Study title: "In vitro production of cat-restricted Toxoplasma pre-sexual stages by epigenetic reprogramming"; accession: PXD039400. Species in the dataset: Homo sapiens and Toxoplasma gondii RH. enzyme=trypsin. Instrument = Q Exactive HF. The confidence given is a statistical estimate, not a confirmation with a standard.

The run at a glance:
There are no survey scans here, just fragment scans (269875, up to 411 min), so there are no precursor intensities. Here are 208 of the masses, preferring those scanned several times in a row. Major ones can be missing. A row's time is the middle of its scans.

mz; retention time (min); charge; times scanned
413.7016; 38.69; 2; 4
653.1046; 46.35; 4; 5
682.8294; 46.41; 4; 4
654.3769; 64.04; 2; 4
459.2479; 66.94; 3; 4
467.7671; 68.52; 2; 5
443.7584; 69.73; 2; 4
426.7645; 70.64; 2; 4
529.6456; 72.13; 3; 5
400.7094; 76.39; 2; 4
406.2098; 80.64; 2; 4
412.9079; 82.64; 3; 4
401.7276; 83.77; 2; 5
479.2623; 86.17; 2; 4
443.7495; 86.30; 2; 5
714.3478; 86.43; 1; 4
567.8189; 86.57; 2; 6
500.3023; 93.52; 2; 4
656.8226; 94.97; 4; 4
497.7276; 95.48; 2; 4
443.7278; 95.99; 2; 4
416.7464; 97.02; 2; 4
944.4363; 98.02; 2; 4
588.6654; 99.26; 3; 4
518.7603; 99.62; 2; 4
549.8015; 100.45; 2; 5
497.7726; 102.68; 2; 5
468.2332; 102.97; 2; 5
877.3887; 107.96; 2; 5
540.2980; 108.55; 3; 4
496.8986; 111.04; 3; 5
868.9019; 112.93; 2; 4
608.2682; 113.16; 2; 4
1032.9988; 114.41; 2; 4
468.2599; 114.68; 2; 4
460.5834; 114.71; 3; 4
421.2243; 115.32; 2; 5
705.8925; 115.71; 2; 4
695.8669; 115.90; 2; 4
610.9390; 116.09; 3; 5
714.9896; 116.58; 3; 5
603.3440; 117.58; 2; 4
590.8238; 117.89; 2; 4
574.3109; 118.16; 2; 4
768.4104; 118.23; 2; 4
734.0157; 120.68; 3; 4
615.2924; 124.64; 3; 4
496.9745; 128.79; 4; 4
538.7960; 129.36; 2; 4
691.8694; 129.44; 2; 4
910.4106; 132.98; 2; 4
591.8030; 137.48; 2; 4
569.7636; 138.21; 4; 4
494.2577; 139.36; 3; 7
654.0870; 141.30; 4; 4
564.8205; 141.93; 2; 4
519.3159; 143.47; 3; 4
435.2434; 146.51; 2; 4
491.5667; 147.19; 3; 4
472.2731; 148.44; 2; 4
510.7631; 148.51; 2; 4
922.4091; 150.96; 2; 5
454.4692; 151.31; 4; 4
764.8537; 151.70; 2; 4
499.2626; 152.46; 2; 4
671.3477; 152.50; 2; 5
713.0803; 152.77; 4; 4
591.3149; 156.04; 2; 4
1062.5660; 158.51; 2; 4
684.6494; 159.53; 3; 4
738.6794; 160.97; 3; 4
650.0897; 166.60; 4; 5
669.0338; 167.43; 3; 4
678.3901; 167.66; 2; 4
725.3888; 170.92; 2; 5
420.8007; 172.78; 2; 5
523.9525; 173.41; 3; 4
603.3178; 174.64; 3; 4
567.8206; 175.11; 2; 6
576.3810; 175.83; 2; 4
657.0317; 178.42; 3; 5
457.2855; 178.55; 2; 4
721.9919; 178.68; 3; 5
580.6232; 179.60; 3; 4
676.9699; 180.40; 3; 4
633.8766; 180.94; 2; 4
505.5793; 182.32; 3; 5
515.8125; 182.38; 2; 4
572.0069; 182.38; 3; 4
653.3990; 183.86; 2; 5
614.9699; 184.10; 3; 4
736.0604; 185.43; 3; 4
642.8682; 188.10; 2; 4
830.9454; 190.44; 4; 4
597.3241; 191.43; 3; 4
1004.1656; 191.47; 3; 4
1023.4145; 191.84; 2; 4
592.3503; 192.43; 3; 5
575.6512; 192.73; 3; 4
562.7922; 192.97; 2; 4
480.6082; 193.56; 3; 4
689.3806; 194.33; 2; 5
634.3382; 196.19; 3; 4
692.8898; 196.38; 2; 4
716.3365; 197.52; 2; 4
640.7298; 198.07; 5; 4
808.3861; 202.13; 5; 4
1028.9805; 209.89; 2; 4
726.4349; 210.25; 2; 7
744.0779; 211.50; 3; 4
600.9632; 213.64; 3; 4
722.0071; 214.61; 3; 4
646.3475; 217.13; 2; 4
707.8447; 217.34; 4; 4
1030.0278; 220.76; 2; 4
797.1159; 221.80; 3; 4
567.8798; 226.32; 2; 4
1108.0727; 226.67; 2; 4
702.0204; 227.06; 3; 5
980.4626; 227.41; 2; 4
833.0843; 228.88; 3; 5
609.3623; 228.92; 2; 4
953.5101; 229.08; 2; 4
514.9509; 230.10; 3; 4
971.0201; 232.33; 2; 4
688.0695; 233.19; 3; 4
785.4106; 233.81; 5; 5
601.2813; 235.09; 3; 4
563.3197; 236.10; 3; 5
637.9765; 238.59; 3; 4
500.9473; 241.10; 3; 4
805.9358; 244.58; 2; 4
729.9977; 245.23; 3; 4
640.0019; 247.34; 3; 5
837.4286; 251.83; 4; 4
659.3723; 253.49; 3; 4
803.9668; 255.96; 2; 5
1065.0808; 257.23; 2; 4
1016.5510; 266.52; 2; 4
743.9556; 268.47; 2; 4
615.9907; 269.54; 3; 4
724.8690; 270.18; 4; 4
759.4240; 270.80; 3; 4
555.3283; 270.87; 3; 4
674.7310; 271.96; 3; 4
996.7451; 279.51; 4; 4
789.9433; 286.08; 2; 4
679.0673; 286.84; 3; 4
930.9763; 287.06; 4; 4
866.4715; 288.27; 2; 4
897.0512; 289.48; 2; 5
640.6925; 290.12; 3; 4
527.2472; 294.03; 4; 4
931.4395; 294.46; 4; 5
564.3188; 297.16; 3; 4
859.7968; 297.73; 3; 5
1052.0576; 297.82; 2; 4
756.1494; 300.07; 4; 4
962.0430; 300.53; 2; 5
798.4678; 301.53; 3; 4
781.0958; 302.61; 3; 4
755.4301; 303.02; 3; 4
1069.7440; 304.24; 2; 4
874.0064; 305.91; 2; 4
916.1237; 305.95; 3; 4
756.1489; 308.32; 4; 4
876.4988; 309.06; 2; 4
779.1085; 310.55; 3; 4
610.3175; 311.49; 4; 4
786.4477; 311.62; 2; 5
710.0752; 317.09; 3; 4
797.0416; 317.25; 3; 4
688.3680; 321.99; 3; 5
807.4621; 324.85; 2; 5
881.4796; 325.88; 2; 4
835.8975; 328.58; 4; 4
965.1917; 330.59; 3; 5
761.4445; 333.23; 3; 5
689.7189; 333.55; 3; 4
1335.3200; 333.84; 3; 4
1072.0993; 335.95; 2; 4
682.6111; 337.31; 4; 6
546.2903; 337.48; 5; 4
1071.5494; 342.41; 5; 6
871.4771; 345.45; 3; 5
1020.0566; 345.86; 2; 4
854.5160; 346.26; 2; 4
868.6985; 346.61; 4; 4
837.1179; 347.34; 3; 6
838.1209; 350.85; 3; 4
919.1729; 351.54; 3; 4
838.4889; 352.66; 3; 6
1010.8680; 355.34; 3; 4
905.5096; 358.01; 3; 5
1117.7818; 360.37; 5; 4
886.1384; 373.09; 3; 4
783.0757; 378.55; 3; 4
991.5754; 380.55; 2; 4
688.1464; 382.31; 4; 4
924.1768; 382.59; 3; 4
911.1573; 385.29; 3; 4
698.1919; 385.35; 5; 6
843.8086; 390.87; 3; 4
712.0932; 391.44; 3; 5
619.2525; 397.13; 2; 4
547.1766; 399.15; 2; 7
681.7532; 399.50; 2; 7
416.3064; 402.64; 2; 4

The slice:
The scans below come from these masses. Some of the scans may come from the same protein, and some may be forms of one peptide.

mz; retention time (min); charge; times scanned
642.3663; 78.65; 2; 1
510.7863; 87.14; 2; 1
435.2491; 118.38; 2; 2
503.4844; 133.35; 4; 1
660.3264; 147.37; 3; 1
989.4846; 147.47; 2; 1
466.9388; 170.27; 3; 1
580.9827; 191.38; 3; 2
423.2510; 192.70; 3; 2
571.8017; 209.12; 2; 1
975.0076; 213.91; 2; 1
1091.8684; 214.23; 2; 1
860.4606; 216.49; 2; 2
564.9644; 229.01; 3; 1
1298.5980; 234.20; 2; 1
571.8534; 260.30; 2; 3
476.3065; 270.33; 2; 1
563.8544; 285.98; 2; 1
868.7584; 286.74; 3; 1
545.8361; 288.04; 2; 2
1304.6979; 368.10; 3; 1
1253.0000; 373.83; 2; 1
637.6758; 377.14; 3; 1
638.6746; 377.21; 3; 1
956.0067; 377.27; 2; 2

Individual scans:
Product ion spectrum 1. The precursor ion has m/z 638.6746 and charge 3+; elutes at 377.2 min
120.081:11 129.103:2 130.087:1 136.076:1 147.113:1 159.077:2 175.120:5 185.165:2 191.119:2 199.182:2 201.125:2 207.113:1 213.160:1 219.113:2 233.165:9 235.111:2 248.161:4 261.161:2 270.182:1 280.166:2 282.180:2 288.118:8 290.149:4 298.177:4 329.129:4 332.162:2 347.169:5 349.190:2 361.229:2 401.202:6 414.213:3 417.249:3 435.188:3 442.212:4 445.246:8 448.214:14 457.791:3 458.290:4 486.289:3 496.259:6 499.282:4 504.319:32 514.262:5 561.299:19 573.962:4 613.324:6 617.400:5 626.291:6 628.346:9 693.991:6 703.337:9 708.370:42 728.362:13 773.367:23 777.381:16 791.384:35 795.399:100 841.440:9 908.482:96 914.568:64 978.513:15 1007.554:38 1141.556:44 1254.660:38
Matched peaks:
795.399 y7+
908.482 y8+
708.370 y6+
1007.554 y9+
791.384 b7+
773.367 b7-H2O+
561.299 y5+
777.381 y7-H2O+
448.214 y4+
120.081 imm F
233.165 int FL-CO
445.246 int LPSF
626.291 b6-H2O+
175.120 y1+
347.169 y3+
329.129 b3-H2O+
290.149 y2+
298.177 int SLP
442.212 b4-H2O+
332.162 int PSF
235.111 int SF
159.077 int TG
261.161 int FL
201.125 int SL
280.166 int SLP-H2O
185.165 int LV-CO
207.113 int SF-CO
213.160 int LV
Match: VC(+57.02)SLPSFLVLSFLTGDR picked at isotope +3
Chance of being right: 99%
Protein: N-terminal acetyltransferase complex subunit NA RG 1, putative (BN1205_064170, B6KDY4, Toxoplasma gondii)

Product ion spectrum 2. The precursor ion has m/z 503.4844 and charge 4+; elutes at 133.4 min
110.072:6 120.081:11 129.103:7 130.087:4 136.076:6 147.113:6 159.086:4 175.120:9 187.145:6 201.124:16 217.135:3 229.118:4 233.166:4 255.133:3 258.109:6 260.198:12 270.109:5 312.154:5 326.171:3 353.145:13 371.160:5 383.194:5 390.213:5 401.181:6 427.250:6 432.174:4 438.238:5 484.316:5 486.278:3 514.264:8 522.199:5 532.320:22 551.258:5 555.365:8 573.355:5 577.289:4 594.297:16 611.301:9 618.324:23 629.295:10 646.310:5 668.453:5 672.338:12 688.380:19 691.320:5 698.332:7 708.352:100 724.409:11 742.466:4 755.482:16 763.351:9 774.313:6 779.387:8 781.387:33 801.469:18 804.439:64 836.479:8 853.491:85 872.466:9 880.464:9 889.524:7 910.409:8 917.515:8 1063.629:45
Matched peaks:
708.352 y5+
201.124 a2+
120.081 imm F
629.295 b5+
611.301 y4+
175.120 y1+
514.264 b4+
401.181 int RED
136.076 imm Y
110.072 imm H
691.320 y5-NH3+
229.118 b2+
Match: DIREDQFDFHPYC(+57.02)LR
Chance of being right: 90%
Protein: N-terminal acetyltransferase complex subunit NA RG 1, putative (BN1205_064170, B6KDY4, Toxoplasma gondii)

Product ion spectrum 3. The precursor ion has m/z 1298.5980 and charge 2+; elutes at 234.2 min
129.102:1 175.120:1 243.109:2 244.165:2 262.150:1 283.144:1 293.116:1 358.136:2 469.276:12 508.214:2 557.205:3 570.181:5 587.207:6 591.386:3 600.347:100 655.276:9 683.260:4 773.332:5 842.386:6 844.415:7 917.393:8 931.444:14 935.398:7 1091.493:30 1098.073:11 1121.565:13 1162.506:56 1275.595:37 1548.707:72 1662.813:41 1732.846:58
Matched peaks:
600.347 y5+
1548.707 y13+
1732.846 y15+
1162.506 y10+
1275.595 y11+
1091.493 y9+
931.444 y8+
844.415 y7+
587.207 b5+
570.181 b5-NH3+
683.260 b6-NH3+
243.109 b2+
358.136 b3+
262.150 y2+
175.120 y1+
Match: NQDNDIYALC(+57.02)LLAC(+57.02)SEDPQLSR picked at isotope +1
Chance of being right: 99%
Protein: N-terminal acetyltransferase complex subunit NA RG 1, putative (BN1205_064170, B6KDY4, Toxoplasma gondii)

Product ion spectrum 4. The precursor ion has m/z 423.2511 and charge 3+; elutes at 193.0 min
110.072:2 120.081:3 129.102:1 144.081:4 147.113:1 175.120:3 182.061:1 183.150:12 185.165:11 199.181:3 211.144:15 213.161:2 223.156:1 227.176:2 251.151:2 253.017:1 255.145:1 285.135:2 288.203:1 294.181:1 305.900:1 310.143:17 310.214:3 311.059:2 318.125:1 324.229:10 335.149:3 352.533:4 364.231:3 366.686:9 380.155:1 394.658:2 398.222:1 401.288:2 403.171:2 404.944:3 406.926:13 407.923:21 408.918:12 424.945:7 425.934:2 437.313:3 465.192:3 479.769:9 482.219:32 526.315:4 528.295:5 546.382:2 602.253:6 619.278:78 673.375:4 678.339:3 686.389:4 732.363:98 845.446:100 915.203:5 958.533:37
Matched peaks:
845.446 y6+
732.363 y5+
619.278 y4+
958.533 y7+
482.219 y3+
310.143 y4++
211.144 int PL
183.150 int PL-CO
185.165 a2+
324.229 int PLL
479.769 y7++
366.686 y5++
602.253 y4-NH3+
528.295 y8++
352.533 y8+++
335.149 y2+
175.120 y1+
437.313 int PLLL
310.214 b3+
199.181 int LL-CO
120.081 imm F
465.192 y3-NH3+
110.072 imm H
213.161 b2+
251.151 int LH
227.176 int LL
285.135 int HF
398.222 int LHF
223.156 int LH-CO
318.125 y2-NH3+
Match: LVPLLLHFC(+57.02)R
Chance of being right: 99%
Protein: N-terminal acetyltransferase complex subunit NA RG 1, putative (BN1205_064170, B6KDY4, Toxoplasma gondii)

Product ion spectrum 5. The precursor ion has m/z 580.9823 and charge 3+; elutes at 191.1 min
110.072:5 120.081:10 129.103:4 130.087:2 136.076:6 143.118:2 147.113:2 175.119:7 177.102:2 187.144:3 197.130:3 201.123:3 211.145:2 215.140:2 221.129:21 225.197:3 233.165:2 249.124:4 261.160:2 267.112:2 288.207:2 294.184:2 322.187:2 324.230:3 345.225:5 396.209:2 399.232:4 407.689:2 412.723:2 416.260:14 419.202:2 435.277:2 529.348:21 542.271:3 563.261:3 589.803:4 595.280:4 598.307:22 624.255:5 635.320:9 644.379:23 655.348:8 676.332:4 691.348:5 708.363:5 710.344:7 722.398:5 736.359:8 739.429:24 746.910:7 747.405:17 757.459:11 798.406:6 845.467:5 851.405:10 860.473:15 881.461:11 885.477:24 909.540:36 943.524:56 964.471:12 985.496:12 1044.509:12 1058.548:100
Matched peaks:
1058.548 y10+
943.524 y9+
644.379 y6+
598.307 y11++
529.348 y5+
221.129 a2+
416.260 y4+
757.459 y7+
120.081 imm F
175.119 y1+
746.910 y14++
110.072 imm H
345.225 y3+
249.124 b2+
399.232 y4-NH3+
322.187 int ALH
233.165 int FL-CO
261.160 int FL
Match: TFLALHDGELDLAAVR
Chance of being right: 99%
Protein: N-terminal acetyltransferase complex subunit NA RG 1, putative (BN1205_064170, B6KDY4, Toxoplasma gondii)

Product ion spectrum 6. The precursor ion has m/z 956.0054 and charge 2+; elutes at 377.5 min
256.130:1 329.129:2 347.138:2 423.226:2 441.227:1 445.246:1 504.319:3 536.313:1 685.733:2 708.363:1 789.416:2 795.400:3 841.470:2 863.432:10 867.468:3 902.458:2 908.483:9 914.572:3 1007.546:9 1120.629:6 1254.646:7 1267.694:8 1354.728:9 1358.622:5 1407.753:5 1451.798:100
Matched peaks:
1451.798 y13+
1354.728 y12+
1007.546 y9+
908.483 y8+
1267.694 y11+
1120.629 y10+
795.400 y7+
347.138 b3+
329.129 b3-H2O+
708.363 y6+
Match: VC(+57.02)SLPSFLVLSFLTGDR
Chance of being right: 99%
Protein: N-terminal acetyltransferase complex subunit NA RG 1, putative (BN1205_064170, B6KDY4, Toxoplasma gondii)

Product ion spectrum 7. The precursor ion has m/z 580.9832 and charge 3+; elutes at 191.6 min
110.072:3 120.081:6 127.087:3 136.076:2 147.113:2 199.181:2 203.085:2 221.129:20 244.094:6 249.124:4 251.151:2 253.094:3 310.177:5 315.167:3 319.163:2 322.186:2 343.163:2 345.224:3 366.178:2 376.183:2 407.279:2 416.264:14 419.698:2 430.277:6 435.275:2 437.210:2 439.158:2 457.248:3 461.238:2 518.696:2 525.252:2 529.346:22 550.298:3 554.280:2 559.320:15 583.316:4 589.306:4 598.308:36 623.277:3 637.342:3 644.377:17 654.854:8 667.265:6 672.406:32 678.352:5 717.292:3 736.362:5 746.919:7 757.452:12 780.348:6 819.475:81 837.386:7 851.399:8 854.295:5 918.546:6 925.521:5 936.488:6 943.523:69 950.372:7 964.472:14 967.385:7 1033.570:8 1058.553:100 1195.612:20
Same precursor as scan 5. The peaks in common include that scan's y4+, y5+, y6+, y7+, y9+, y10+, y11++ and y14++.
Matched peaks:
1058.553 y10+
943.523 y9+
598.308 y11++
529.346 y5+
221.129 a2+
1195.612 y11+
644.377 y6+
416.264 y4+
757.452 y7+
654.854 y12++
746.919 y14++
120.081 imm F
925.521 y9-H2O+
589.306 y11-H2O++
249.124 b2+
345.224 y3+
110.072 imm H
253.094 int HD
366.178 int LHD
439.158 int HDGE
322.186 int ALH
435.275 int LALH
251.151 int LH
Match: TFLALHDGELDLAAVR
Chance of being right: 99%
Protein: N-terminal acetyltransferase complex subunit NA RG 1, putative (BN1205_064170, B6KDY4, Toxoplasma gondii)
Probably mixed in: GADVFLEALAR [z=2] - b3+ 244.094, b4+ 343.163, y4+ 430.277, y5+ 559.320, y6+ 672.406, y7+ 819.475, y8+ 918.546, y9+ 1033.570

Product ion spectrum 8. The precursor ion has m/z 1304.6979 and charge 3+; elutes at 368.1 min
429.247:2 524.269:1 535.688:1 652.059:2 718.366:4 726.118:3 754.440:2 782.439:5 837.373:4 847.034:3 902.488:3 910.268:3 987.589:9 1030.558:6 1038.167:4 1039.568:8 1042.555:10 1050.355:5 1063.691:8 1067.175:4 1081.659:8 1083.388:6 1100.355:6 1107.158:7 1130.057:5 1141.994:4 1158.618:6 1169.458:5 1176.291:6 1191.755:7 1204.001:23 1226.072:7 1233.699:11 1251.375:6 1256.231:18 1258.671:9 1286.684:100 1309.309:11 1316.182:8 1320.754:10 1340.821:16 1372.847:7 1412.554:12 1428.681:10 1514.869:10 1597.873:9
Matched peaks:
1286.684 b12+
1042.555 y10+
1597.873 b15+
1158.618 b11+
1030.558 b10+
782.439 b8+
718.366 y6+
429.247 int PFLA
524.269 int PITPD
Match: RAAVEALAFTQQPITPDLPFLAFQPFPAGVSEDVLR
Chance of being right: 60%
Alternative assignments: something else (40%)
Protein: N-terminal acetyltransferase complex subunit NA RG 1, putative (BN1205_064170, B6KDY4, Toxoplasma gondii), if the peptide is right

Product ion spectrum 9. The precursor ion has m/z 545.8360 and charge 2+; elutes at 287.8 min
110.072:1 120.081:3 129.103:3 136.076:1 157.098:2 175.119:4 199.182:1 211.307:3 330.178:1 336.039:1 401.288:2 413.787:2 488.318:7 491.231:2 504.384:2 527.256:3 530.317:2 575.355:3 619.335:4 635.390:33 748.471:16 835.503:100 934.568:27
Matched peaks:
835.503 y7+
635.390 y5+
934.568 y8+
748.471 y6+
488.318 y4+
175.119 y1+
129.103 a2+
120.081 imm F
157.098 b2+
401.288 y3+
Match: GVVSLFSLLR
Chance of being right: 99%
Protein: N-terminal acetyltransferase complex subunit NA RG 1, putative (BN1205_064170, B6KDY4, Toxoplasma gondii)

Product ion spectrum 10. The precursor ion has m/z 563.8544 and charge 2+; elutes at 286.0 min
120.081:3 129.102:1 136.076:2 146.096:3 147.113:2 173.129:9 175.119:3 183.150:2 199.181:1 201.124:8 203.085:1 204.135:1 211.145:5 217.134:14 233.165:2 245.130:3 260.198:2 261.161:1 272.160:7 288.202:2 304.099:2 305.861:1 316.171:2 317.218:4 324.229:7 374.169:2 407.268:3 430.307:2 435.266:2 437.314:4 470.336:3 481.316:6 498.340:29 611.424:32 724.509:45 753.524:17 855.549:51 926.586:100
Matched peaks:
926.586 y8+
855.549 y7+
724.509 y6+
611.424 y5+
498.340 y4+
173.129 a2+
201.124 b2+
324.229 int LLP
272.160 b3+
481.316 y4-NH3+
211.145 int LP
437.314 int LLPI
245.130 int ML
175.119 y1+
316.171 int LAM
288.202 y2+
183.150 int LP-CO
203.085 int AM
Match: SLAMLLPILR
Chance of being right: 99%
Protein: N-terminal acetyltransferase complex subunit NA RG 1, putative (BN1205_064170, B6KDY4, Toxoplasma gondii)

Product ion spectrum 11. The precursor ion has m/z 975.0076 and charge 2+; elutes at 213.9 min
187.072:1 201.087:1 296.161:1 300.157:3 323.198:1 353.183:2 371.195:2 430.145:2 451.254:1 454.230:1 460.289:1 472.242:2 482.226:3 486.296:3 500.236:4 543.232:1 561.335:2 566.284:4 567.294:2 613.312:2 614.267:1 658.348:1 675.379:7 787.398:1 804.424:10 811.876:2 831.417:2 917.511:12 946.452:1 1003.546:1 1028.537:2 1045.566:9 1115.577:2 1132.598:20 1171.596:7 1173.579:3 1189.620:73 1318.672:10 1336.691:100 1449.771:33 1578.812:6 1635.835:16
Matched peaks:
1336.691 y12+
1189.620 y11+
1449.771 y13+
1132.598 y10+
1635.835 y15+
917.511 y8+
804.424 y7+
1318.672 y12-H2O+
1045.566 y9+
675.379 y6+
1578.812 y14+
500.236 b5+
482.226 b5-H2O+
300.157 int LGE
1028.537 y9-NH3+
1115.577 y10-NH3+
561.335 y5+
353.183 b4-H2O+
472.242 a5+
371.195 b4+
787.398 y7-NH3+
187.072 int GE
658.348 y6-NH3+
296.161 b3-H2O+
201.087 b2+
460.289 y4+
Match: EALGEIFGSQLENTTALR
Chance of being right: 99%
Protein: N-terminal acetyltransferase complex subunit NA RG 1, putative (BN1205_064170, B6KDY4, Toxoplasma gondii)

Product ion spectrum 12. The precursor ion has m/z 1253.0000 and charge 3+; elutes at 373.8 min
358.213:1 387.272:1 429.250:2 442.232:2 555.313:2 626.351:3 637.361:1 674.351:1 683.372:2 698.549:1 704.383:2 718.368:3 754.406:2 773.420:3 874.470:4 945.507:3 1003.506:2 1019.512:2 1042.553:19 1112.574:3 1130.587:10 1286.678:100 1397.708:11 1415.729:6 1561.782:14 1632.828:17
Matched peaks:
1286.678 y12+
1042.553 y10+
1632.828 y15+
1561.782 y14+
1397.708 y13-NH3+
1130.587 b11+
874.470 b9+
626.351 b7+
773.420 b8+
1112.574 b11-H2O+
945.507 y9+
718.368 y6+
555.313 b6+
429.250 int PFLA
683.372 int PDLPFL
442.232 b5+
358.213 int LPF
637.361 int PITPDL
387.272 y3+
Match: AAVEALAFTQQPITPDLPFLAFQPFPAGVSEDVLR picked at isotope +1
Chance of being right: 90%
Protein: N-terminal acetyltransferase complex subunit NA RG 1, putative (BN1205_064170, B6KDY4, Toxoplasma gondii)

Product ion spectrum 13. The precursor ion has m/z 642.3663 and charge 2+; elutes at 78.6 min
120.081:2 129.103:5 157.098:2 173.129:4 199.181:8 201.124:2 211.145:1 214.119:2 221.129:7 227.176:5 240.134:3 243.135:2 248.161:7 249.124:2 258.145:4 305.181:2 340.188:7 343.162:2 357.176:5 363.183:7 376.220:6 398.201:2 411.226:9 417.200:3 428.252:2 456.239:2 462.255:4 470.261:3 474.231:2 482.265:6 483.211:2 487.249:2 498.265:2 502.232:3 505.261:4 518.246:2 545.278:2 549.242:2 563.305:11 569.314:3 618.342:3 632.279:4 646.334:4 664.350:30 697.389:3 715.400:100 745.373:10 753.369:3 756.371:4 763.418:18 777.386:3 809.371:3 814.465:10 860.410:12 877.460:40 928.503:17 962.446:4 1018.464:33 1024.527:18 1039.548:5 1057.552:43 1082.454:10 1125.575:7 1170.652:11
Matched peaks:
715.400 y7+
1057.552 y10+
928.503 y9+
1170.652 y11+
814.465 y8+
411.226 int PLEA
199.181 a2+
340.188 int PLE
376.220 y4+
1039.548 y10-H2O+
227.176 b2+
129.103 y1-H2O+
357.176 int LEN
505.261 y5+
697.389 y7-H2O+
470.261 b4+
618.342 y6+
214.119 int NV
343.162 int ENV
456.239 y9-NH3++
243.135 int LE
305.181 y3+
487.249 y5-H2O+
211.145 int PL
Match: ILENVPLEAASK
Chance of being right: 99%
Protein: N-terminal acetyltransferase complex subunit NA RG 1, putative (BN1205_064170, B6KDY4, Toxoplasma gondii)

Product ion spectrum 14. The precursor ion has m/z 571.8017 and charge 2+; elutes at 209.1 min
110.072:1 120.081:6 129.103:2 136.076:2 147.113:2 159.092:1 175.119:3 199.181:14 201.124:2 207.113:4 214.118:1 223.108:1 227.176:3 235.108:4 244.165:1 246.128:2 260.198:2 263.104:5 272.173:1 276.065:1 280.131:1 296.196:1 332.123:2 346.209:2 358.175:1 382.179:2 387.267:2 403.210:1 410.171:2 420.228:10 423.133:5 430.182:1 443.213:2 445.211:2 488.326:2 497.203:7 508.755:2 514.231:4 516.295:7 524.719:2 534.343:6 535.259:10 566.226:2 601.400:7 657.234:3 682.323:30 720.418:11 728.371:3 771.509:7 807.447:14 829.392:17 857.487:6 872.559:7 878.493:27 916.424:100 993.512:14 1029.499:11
Matched peaks:
916.424 y7+
682.323 y5+
829.392 y6+
199.181 a2+
1029.499 y8+
420.228 y3+
535.259 y4+
497.203 int SFFD
120.081 imm F
423.133 int FDC(+57.02)
263.104 int FD
235.108 int SF
207.113 int SF-CO
227.176 b2+
201.124 int IS
260.198 y2+
382.179 int SFF
129.103 y1-H2O+
410.171 int FFD
147.113 y1+
296.196 b3-H2O+
276.065 int DC(+57.02)
Match: LISFFDC(+57.02)LK
Chance of being right: 99%
Protein: N-terminal acetyltransferase complex subunit NA RG 1, putative (BN1205_064170, B6KDY4, Toxoplasma gondii)

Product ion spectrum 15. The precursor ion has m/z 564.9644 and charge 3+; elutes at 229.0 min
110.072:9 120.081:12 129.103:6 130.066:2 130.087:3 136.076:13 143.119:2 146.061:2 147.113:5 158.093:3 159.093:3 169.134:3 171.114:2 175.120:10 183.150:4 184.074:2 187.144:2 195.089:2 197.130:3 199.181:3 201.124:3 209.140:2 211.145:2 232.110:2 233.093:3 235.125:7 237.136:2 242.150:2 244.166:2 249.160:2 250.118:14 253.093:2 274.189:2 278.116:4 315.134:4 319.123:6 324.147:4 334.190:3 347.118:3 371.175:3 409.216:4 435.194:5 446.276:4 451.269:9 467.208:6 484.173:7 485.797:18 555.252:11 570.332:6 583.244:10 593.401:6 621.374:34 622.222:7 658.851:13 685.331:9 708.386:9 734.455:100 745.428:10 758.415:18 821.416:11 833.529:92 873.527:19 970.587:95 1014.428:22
Matched peaks:
734.455 y6+
970.587 y8+
833.529 y7+
621.374 y5+
485.797 y8++
250.118 a2+
136.076 imm Y
658.851 y10++
175.120 y1+
583.244 int VC(+57.02)WH
708.386 y11++
110.072 imm H
451.269 y3+
319.123 int C(+57.02)W-CO
570.332 y9-NH3++
278.116 b2+
324.147 int WH
159.093 imm W
347.118 int C(+57.02)W
158.093 y1-NH3+
143.119 int LG-CO
209.140 int HV-CO
237.136 int HV
171.114 int LG
Match: NYVC(+57.02)WHVLGLIYR
Chance of being right: 99%
Protein: N-terminal acetyltransferase complex subunit NA RG 1, putative (BN1205_064170, B6KDY4, Toxoplasma gondii)

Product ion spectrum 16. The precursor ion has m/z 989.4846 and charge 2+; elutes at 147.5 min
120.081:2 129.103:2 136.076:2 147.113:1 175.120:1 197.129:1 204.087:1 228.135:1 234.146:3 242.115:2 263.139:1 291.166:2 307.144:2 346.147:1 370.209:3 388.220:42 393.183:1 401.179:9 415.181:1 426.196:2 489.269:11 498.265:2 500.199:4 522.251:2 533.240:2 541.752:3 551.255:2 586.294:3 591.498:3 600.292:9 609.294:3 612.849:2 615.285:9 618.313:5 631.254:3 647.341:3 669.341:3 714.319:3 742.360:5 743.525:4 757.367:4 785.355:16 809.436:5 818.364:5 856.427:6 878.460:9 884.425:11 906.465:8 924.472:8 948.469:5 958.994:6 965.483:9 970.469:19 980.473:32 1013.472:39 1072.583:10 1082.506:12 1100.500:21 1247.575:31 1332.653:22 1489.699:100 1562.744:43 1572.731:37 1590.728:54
Matched peaks:
1489.699 b14+
1590.728 b15+
1562.744 a15+
388.220 y4+
1013.472 b10+
1572.731 b15-H2O+
980.473 p-H2O++
1247.575 b12+
1100.500 b11+
785.355 b8+
884.425 b9+
489.269 y5+
401.179 b3+
615.285 b12-H2O++
878.460 y8+
856.427 a9+
948.469 y9-NH3+
618.313 y6+
541.752 b11-H2O++
714.319 b7+
370.209 y4-H2O+
234.146 y2+
129.103 y1-H2O+
242.115 int PGS
120.081 imm F
291.166 y3+
147.113 y1+
Match: REDGAANAVESFLETPGSK
Chance of being right: 99%
Protein: N-terminal acetyltransferase complex subunit NA RG 1, putative (BN1205_064170, B6KDY4, Toxoplasma gondii)

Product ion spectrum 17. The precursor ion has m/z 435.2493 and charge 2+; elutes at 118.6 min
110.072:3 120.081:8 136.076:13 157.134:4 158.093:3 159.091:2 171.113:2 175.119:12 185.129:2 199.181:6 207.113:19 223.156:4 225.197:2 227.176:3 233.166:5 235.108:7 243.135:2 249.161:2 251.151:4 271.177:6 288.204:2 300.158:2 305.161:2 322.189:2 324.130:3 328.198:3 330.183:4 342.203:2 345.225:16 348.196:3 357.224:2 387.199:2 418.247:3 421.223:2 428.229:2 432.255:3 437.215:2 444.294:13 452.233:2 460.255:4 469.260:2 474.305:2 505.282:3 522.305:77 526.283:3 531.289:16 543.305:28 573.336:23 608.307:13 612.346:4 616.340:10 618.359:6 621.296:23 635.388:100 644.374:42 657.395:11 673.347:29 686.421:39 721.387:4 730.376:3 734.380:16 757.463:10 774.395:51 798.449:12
Matched peaks:
635.388 y5+
522.305 y4+
207.113 a2+
136.076 imm Y
798.449 y6+
175.119 y1+
120.081 imm F
235.108 b2+
618.359 y5-NH3+
271.177 y2-NH3+
330.183 b3-H2O+
505.282 y4-NH3+
158.093 y1-NH3+
418.247 y3-NH3+
348.196 b3+
288.204 y2+
Match: AYISFLR
Chance of being right: 95%
Protein: N-terminal acetyltransferase complex subunit NA RG 1, putative (BN1205_064170, B6KDY4, Toxoplasma gondii)

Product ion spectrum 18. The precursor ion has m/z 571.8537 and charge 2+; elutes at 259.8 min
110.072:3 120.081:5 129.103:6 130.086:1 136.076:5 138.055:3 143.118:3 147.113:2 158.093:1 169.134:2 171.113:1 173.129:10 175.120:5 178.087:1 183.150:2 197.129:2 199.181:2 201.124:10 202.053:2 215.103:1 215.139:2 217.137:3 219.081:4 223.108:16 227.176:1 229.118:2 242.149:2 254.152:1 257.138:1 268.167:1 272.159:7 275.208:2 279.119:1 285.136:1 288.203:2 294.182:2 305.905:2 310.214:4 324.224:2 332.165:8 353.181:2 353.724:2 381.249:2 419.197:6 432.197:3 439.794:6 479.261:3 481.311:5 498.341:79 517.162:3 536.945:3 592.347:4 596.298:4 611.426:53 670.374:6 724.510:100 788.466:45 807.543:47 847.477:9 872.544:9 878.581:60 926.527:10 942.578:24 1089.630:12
Relative to scan 10, this peptide measures about 16.00 Da heavier. The peaks in common include scan 10's b2+, b3+, y1+, y2+, y4+, y5+ and y6+. Moved by the same mass: scan 10's y8+ to 942.578.
Matched peaks:
724.510 y6+
498.341 y4+
878.581 y8-CH4SO+
611.426 y5+
807.543 y7-CH4SO+
942.578 y8+
173.129 a2+
201.124 b2+
332.165 int LAM(+15.99)
272.159 b3+
419.197 b4+
175.120 y1+
481.311 y4-NH3+
219.081 int AM(+15.99)
199.181 int LL-CO
288.203 y2+
254.152 b3-H2O+
158.093 y1-NH3+
227.176 int LL
Match: SLAM(+15.99)LLPILR
Chance of being right: 99%
Protein: N-terminal acetyltransferase complex subunit NA RG 1, putative (BN1205_064170, B6KDY4, Toxoplasma gondii)

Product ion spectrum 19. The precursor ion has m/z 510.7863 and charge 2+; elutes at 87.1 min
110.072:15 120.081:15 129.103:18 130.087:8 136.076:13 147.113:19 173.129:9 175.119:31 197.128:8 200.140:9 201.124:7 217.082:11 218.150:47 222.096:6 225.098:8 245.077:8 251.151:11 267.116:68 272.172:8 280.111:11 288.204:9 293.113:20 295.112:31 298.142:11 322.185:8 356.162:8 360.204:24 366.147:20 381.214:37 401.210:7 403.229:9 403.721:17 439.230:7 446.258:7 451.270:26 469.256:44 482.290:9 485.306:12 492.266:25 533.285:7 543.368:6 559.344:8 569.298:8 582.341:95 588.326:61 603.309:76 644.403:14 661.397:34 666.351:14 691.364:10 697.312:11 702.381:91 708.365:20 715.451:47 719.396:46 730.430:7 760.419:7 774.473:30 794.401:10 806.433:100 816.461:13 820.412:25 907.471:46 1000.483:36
Matched peaks:
806.433 y6+
582.341 y4+
702.381 y5-NH3+
907.471 y7+
719.396 y5+
469.256 y3+
175.119 y1+
360.204 y5++
403.721 y6++
110.072 imm H
120.081 imm F
197.128 b2-H2O+
322.185 y2+
439.230 b4+
Match: LTSHLFFR
Chance of being right: 99%
Protein: N-terminal acetyltransferase complex subunit NA RG 1, putative (BN1205_064170, B6KDY4, Toxoplasma gondii)

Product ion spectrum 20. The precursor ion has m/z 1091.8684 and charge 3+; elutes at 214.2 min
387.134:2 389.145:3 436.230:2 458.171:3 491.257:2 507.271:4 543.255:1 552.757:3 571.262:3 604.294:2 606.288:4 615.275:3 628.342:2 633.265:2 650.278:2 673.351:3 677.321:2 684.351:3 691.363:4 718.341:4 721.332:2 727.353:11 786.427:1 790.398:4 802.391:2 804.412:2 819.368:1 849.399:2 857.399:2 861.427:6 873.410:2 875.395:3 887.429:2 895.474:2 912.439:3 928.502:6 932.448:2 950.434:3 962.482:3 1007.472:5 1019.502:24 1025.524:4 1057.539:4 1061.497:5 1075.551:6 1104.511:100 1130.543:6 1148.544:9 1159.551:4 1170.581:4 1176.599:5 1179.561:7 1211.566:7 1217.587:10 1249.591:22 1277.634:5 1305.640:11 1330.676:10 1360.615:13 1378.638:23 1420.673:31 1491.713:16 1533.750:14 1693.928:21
Matched peaks:
1104.511 y11+
1378.638 b14-H2O+
1217.587 y12+
1330.676 y13+
1007.472 y10+
790.398 y8+
606.288 y6+
1025.524 b11+
950.434 y9+
389.145 int C(+57.02)VE
912.439 b10+
552.757 y11++
684.351 b7+
677.321 y7+
Match: LPISDSANGGLNEQGVC(+57.02)VELLPGC(+57.02)LASTGEGR picked at isotope +3
Chance of being right: 85%
Alternative assignments: something else (15%)
Protein: N-terminal acetyltransferase complex subunit NA RG 1, putative (BN1205_064170, B6KDY4, Toxoplasma gondii)

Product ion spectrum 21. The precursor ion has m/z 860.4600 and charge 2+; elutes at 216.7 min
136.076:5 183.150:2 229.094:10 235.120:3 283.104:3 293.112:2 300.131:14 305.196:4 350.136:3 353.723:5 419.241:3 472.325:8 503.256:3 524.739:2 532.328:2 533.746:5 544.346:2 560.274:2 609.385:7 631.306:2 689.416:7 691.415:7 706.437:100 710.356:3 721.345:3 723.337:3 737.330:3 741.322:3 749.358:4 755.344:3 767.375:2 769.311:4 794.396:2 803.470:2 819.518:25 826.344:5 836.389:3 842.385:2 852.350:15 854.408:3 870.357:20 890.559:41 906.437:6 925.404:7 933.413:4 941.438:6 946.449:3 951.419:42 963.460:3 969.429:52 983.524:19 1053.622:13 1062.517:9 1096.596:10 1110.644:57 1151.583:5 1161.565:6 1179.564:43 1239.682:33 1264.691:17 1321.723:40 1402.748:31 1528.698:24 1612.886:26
Matched peaks:
1321.723 y12+
983.524 y8+
1264.691 y11+
300.131 b3+
1096.596 y9+
229.094 b2+
691.415 y6+
136.076 imm Y
283.104 b3-NH3+
544.346 y5+
Match: NNAVGPALYEFNAVLK
Chance of being right: 99%
Protein: N-terminal acetyltransferase complex subunit NA RG 1, putative (BN1205_064170, B6KDY4, Toxoplasma gondii)

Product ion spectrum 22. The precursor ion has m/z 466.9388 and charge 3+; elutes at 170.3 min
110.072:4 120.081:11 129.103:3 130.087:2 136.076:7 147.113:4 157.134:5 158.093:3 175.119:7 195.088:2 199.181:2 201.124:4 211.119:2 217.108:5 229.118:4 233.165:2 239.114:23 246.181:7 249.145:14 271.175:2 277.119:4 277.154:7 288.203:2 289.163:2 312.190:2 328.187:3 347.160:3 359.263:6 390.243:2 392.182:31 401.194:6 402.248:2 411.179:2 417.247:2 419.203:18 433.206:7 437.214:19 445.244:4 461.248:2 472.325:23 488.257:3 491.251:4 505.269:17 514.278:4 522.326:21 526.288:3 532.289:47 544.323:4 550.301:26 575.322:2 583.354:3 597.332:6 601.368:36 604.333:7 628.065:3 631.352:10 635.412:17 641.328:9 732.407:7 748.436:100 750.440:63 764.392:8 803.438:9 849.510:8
Matched peaks:
750.440 y6+
532.289 b5-H2O+
392.182 int DLY
550.301 b5+
239.114 b2+
522.326 y4+
437.214 b4+
419.203 b4-H2O+
635.412 y5+
505.269 int DLYL
631.352 b6-H2O+
849.510 y7+
764.392 b7+
277.154 int LY
136.076 imm Y
246.181 y2+
359.263 y3+
147.113 y1+
201.124 int DL-CO
229.118 int DL
491.251 int VDLY
110.072 imm H
526.288 int PTLVD
129.103 y1-H2O+
328.187 int LVD
312.190 int PTL
130.087 y1-NH3+
211.119 a2+
Match: HTPTLVDLYLVK
Chance of being right: 99%
Protein: N-terminal acetyltransferase complex subunit NA RG 1, putative (BN1205_064170, B6KDY4, Toxoplasma gondii)

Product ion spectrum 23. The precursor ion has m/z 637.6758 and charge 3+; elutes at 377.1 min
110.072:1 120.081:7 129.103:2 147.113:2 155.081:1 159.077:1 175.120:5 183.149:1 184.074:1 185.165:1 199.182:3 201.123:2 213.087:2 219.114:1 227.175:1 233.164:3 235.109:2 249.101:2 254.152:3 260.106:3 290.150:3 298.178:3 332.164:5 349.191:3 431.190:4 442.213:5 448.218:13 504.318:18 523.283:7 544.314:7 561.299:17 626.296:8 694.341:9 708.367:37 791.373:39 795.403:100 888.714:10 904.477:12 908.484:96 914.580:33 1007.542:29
Same neutral mass as scan 6, at another charge and at about the same time. Recurring here: scan 6's y6+, y7+, y8+ and y9+.
Matched peaks:
795.403 y7+
908.484 y8+
791.373 b7+
708.367 y6+
1007.542 y9+
561.299 y5+
448.218 y4+
904.477 b8+
626.296 b6-H2O+
120.081 imm F
544.314 int PSFLV
175.120 y1+
442.213 b4-H2O+
431.190 y4-NH3+
260.106 b2+
290.150 y2+
298.178 int SLP
235.109 int SF
201.123 int SL
159.077 int TG
Match: VC(+57.02)SLPSFLVLSFLTGDR
Chance of being right: 99%
Protein: N-terminal acetyltransferase complex subunit NA RG 1, putative (BN1205_064170, B6KDY4, Toxoplasma gondii)

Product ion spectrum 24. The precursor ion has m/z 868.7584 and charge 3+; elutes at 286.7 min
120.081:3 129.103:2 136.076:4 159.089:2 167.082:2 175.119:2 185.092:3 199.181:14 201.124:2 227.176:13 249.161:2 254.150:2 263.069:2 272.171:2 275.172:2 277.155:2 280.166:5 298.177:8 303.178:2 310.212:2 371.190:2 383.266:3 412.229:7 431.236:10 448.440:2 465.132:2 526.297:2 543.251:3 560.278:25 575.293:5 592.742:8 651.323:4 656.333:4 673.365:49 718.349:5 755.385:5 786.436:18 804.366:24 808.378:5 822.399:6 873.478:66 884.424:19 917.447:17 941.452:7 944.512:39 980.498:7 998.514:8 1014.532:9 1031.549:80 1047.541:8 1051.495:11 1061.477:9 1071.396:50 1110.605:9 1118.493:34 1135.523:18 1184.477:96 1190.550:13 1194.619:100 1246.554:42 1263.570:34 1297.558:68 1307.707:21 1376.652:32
Matched peaks:
1194.619 y11+
1184.477 b10+
1031.549 y10+
1297.558 b11+
873.478 y8+
1071.396 b9+
673.365 y6+
944.512 y9+
560.278 y5+
1307.707 y12+
786.436 y7+
199.181 int II-CO
227.176 int II
431.236 y4+
1014.532 y10-NH3+
592.742 b10++
656.333 y6-NH3+
136.076 imm Y
120.081 imm F
543.251 y5-NH3+
371.190 int LEQ
465.132 b4+
277.155 int LY
175.119 y1+
249.161 int LY-CO
201.124 int SI
303.178 y3+
263.069 b2+
Match: DM(+15.99)DSFDKSEIILYSASILEQAGR
Chance of being right: 99%
Protein: N-terminal acetyltransferase complex subunit NA RG 1, putative (BN1205_064170, B6KDY4, Toxoplasma gondii)

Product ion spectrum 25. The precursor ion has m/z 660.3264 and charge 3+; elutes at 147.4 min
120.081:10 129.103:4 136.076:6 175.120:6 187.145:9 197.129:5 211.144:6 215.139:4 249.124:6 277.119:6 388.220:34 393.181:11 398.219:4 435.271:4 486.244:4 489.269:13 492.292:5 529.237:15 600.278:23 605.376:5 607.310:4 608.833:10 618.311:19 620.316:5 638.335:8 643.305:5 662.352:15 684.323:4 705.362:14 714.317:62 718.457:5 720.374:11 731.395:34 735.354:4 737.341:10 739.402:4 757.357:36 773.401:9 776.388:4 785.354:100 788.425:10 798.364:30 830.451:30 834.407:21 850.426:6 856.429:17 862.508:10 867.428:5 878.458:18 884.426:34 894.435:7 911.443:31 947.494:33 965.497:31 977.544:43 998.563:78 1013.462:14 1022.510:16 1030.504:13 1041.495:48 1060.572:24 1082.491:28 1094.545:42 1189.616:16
Matched peaks:
785.354 b8+
714.317 b7+
1094.545 y10+
757.357 a8+
884.426 b9+
731.395 y7+
388.220 y4+
947.494 y9-H2O+
965.497 y9+
911.443 y18++
1082.491 b11-H2O+
600.278 b6+
618.311 y6+
878.458 y8+
856.429 a9+
529.237 b5+
1013.462 b10+
489.269 y5+
393.181 b8++
120.081 imm F
129.103 y1-H2O+
Match: REDGAANAVESFLETPGSK picked at isotope +1
Chance of being right: 99%
Protein: N-terminal acetyltransferase complex subunit NA RG 1, putative (BN1205_064170, B6KDY4, Toxoplasma gondii)

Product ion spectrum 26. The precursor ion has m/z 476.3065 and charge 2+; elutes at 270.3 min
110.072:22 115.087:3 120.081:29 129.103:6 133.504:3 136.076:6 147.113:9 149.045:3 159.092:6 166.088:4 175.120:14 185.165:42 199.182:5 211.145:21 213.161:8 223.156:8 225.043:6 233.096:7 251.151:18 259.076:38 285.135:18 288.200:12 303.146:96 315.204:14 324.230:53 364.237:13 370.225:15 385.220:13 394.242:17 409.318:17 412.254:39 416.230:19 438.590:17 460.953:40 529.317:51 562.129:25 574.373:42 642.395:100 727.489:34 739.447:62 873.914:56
Compared with scan 4, the neutral mass is about 316.13 Da lighter. Shared peaks include scan 4's b2+. Shifted by that mass: scan 4's y3+ to 166.088 (y1+ here), y4+ to 303.146 (y2+ here), y5+ to 416.230 (y3+ here), y6+ to 529.317 (y4+ here), y7+ to 642.395 (y5+ here).
Matched peaks:
642.395 y5+
303.146 y2+
739.447 y6+
324.230 int PLL
529.317 y4+
185.165 a2+
574.373 int PLLLH
120.081 imm F
110.072 imm H
211.145 int PL
416.230 y3+
251.151 int LH
285.135 y2-H2O+
370.225 y6++
364.237 int LLH
223.156 int LH-CO
213.161 b2+
166.088 y1+
Match: LVPLLLHF
Chance of being right: 99%
Protein: N-terminal acetyltransferase complex subunit NA RG 1, putative (BN1205_064170, B6KDY4, Toxoplasma gondii)

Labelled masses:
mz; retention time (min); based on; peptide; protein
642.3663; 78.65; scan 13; ILENVPLEAASK; N-terminal acetyltransferase complex subunit NA RG 1, putative (B6KDY4)
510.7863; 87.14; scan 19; LTSHLFFR; N-terminal acetyltransferase complex subunit NA RG 1, putative (B6KDY4)
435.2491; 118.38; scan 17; AYISFLR; N-terminal acetyltransferase complex subunit NA RG 1, putative (B6KDY4)
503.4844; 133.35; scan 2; DIREDQFDFHPYC(+57.02)LR; N-terminal acetyltransferase complex subunit NA RG 1, putative (B6KDY4)
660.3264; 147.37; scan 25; REDGAANAVESFLETPGSK picked at isotope +1; N-terminal acetyltransferase complex subunit NA RG 1, putative (B6KDY4)
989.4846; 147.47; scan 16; REDGAANAVESFLETPGSK; N-terminal acetyltransferase complex subunit NA RG 1, putative (B6KDY4)
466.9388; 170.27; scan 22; HTPTLVDLYLVK; N-terminal acetyltransferase complex subunit NA RG 1, putative (B6KDY4)
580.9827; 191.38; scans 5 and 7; TFLALHDGELDLAAVR; N-terminal acetyltransferase complex subunit NA RG 1, putative (B6KDY4)
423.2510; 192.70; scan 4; LVPLLLHFC(+57.02)R; N-terminal acetyltransferase complex subunit NA RG 1, putative (B6KDY4)
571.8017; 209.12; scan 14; LISFFDC(+57.02)LK; N-terminal acetyltransferase complex subunit NA RG 1, putative (B6KDY4)
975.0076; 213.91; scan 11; EALGEIFGSQLENTTALR; N-terminal acetyltransferase complex subunit NA RG 1, putative (B6KDY4)
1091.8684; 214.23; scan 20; LPISDSANGGLNEQGVC(+57.02)VELLPGC(+57.02)LASTGEGR picked at isotope +3; N-terminal acetyltransferase complex subunit NA RG 1, putative (B6KDY4)
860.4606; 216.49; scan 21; NNAVGPALYEFNAVLK; N-terminal acetyltransferase complex subunit NA RG 1, putative (B6KDY4)
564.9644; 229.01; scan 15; NYVC(+57.02)WHVLGLIYR; N-terminal acetyltransferase complex subunit NA RG 1, putative (B6KDY4)
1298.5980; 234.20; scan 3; NQDNDIYALC(+57.02)LLAC(+57.02)SEDPQLSR picked at isotope +1; N-terminal acetyltransferase complex subunit NA RG 1, putative (B6KDY4)
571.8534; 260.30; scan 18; SLAM(+15.99)LLPILR; N-terminal acetyltransferase complex subunit NA RG 1, putative (B6KDY4)
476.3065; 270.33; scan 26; LVPLLLHF; N-terminal acetyltransferase complex subunit NA RG 1, putative (B6KDY4)
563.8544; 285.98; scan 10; SLAMLLPILR; N-terminal acetyltransferase complex subunit NA RG 1, putative (B6KDY4)
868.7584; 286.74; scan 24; DM(+15.99)DSFDKSEIILYSASILEQAGR; N-terminal acetyltransferase complex subunit NA RG 1, putative (B6KDY4)
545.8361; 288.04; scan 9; GVVSLFSLLR; N-terminal acetyltransferase complex subunit NA RG 1, putative (B6KDY4)
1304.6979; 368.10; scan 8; RAAVEALAFTQQPITPDLPFLAFQPFPAGVSEDVLR (uncertain); N-terminal acetyltransferase complex subunit NA RG 1, putative (B6KDY4), if the peptide is right
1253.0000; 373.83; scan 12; AAVEALAFTQQPITPDLPFLAFQPFPAGVSEDVLR picked at isotope +1; N-terminal acetyltransferase complex subunit NA RG 1, putative (B6KDY4)
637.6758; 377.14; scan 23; VC(+57.02)SLPSFLVLSFLTGDR; N-terminal acetyltransferase complex subunit NA RG 1, putative (B6KDY4)
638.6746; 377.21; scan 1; VC(+57.02)SLPSFLVLSFLTGDR picked at isotope +3; N-terminal acetyltransferase complex subunit NA RG 1, putative (B6KDY4)
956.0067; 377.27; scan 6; VC(+57.02)SLPSFLVLSFLTGDR; N-terminal acetyltransferase complex subunit NA RG 1, putative (B6KDY4)

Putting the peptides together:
- Scans 1, 2, 3, 4, 5, 6, 7, 9, 10, 11, 12, 13, 14, 15, 16, 17, 18, 19, 20, 21, 22, 23, 24, 25 and 26: 20 peptides of N-terminal acetyltransferase complex subunit NA RG 1, putative (BN1205_064170, B6KDY4, Toxoplasma gondii). These scans cover residues 87-99, 191-213, 262-283, 287-318, 373-381, 387-403, 419-428, 477-495, 537-548, 630-645, 649-663, 669-675, 680-687, 696-711, 754-765, 794-803, 817-826, 841-858 and 884-918 of its 964 residues. Scan 8 may belong here too.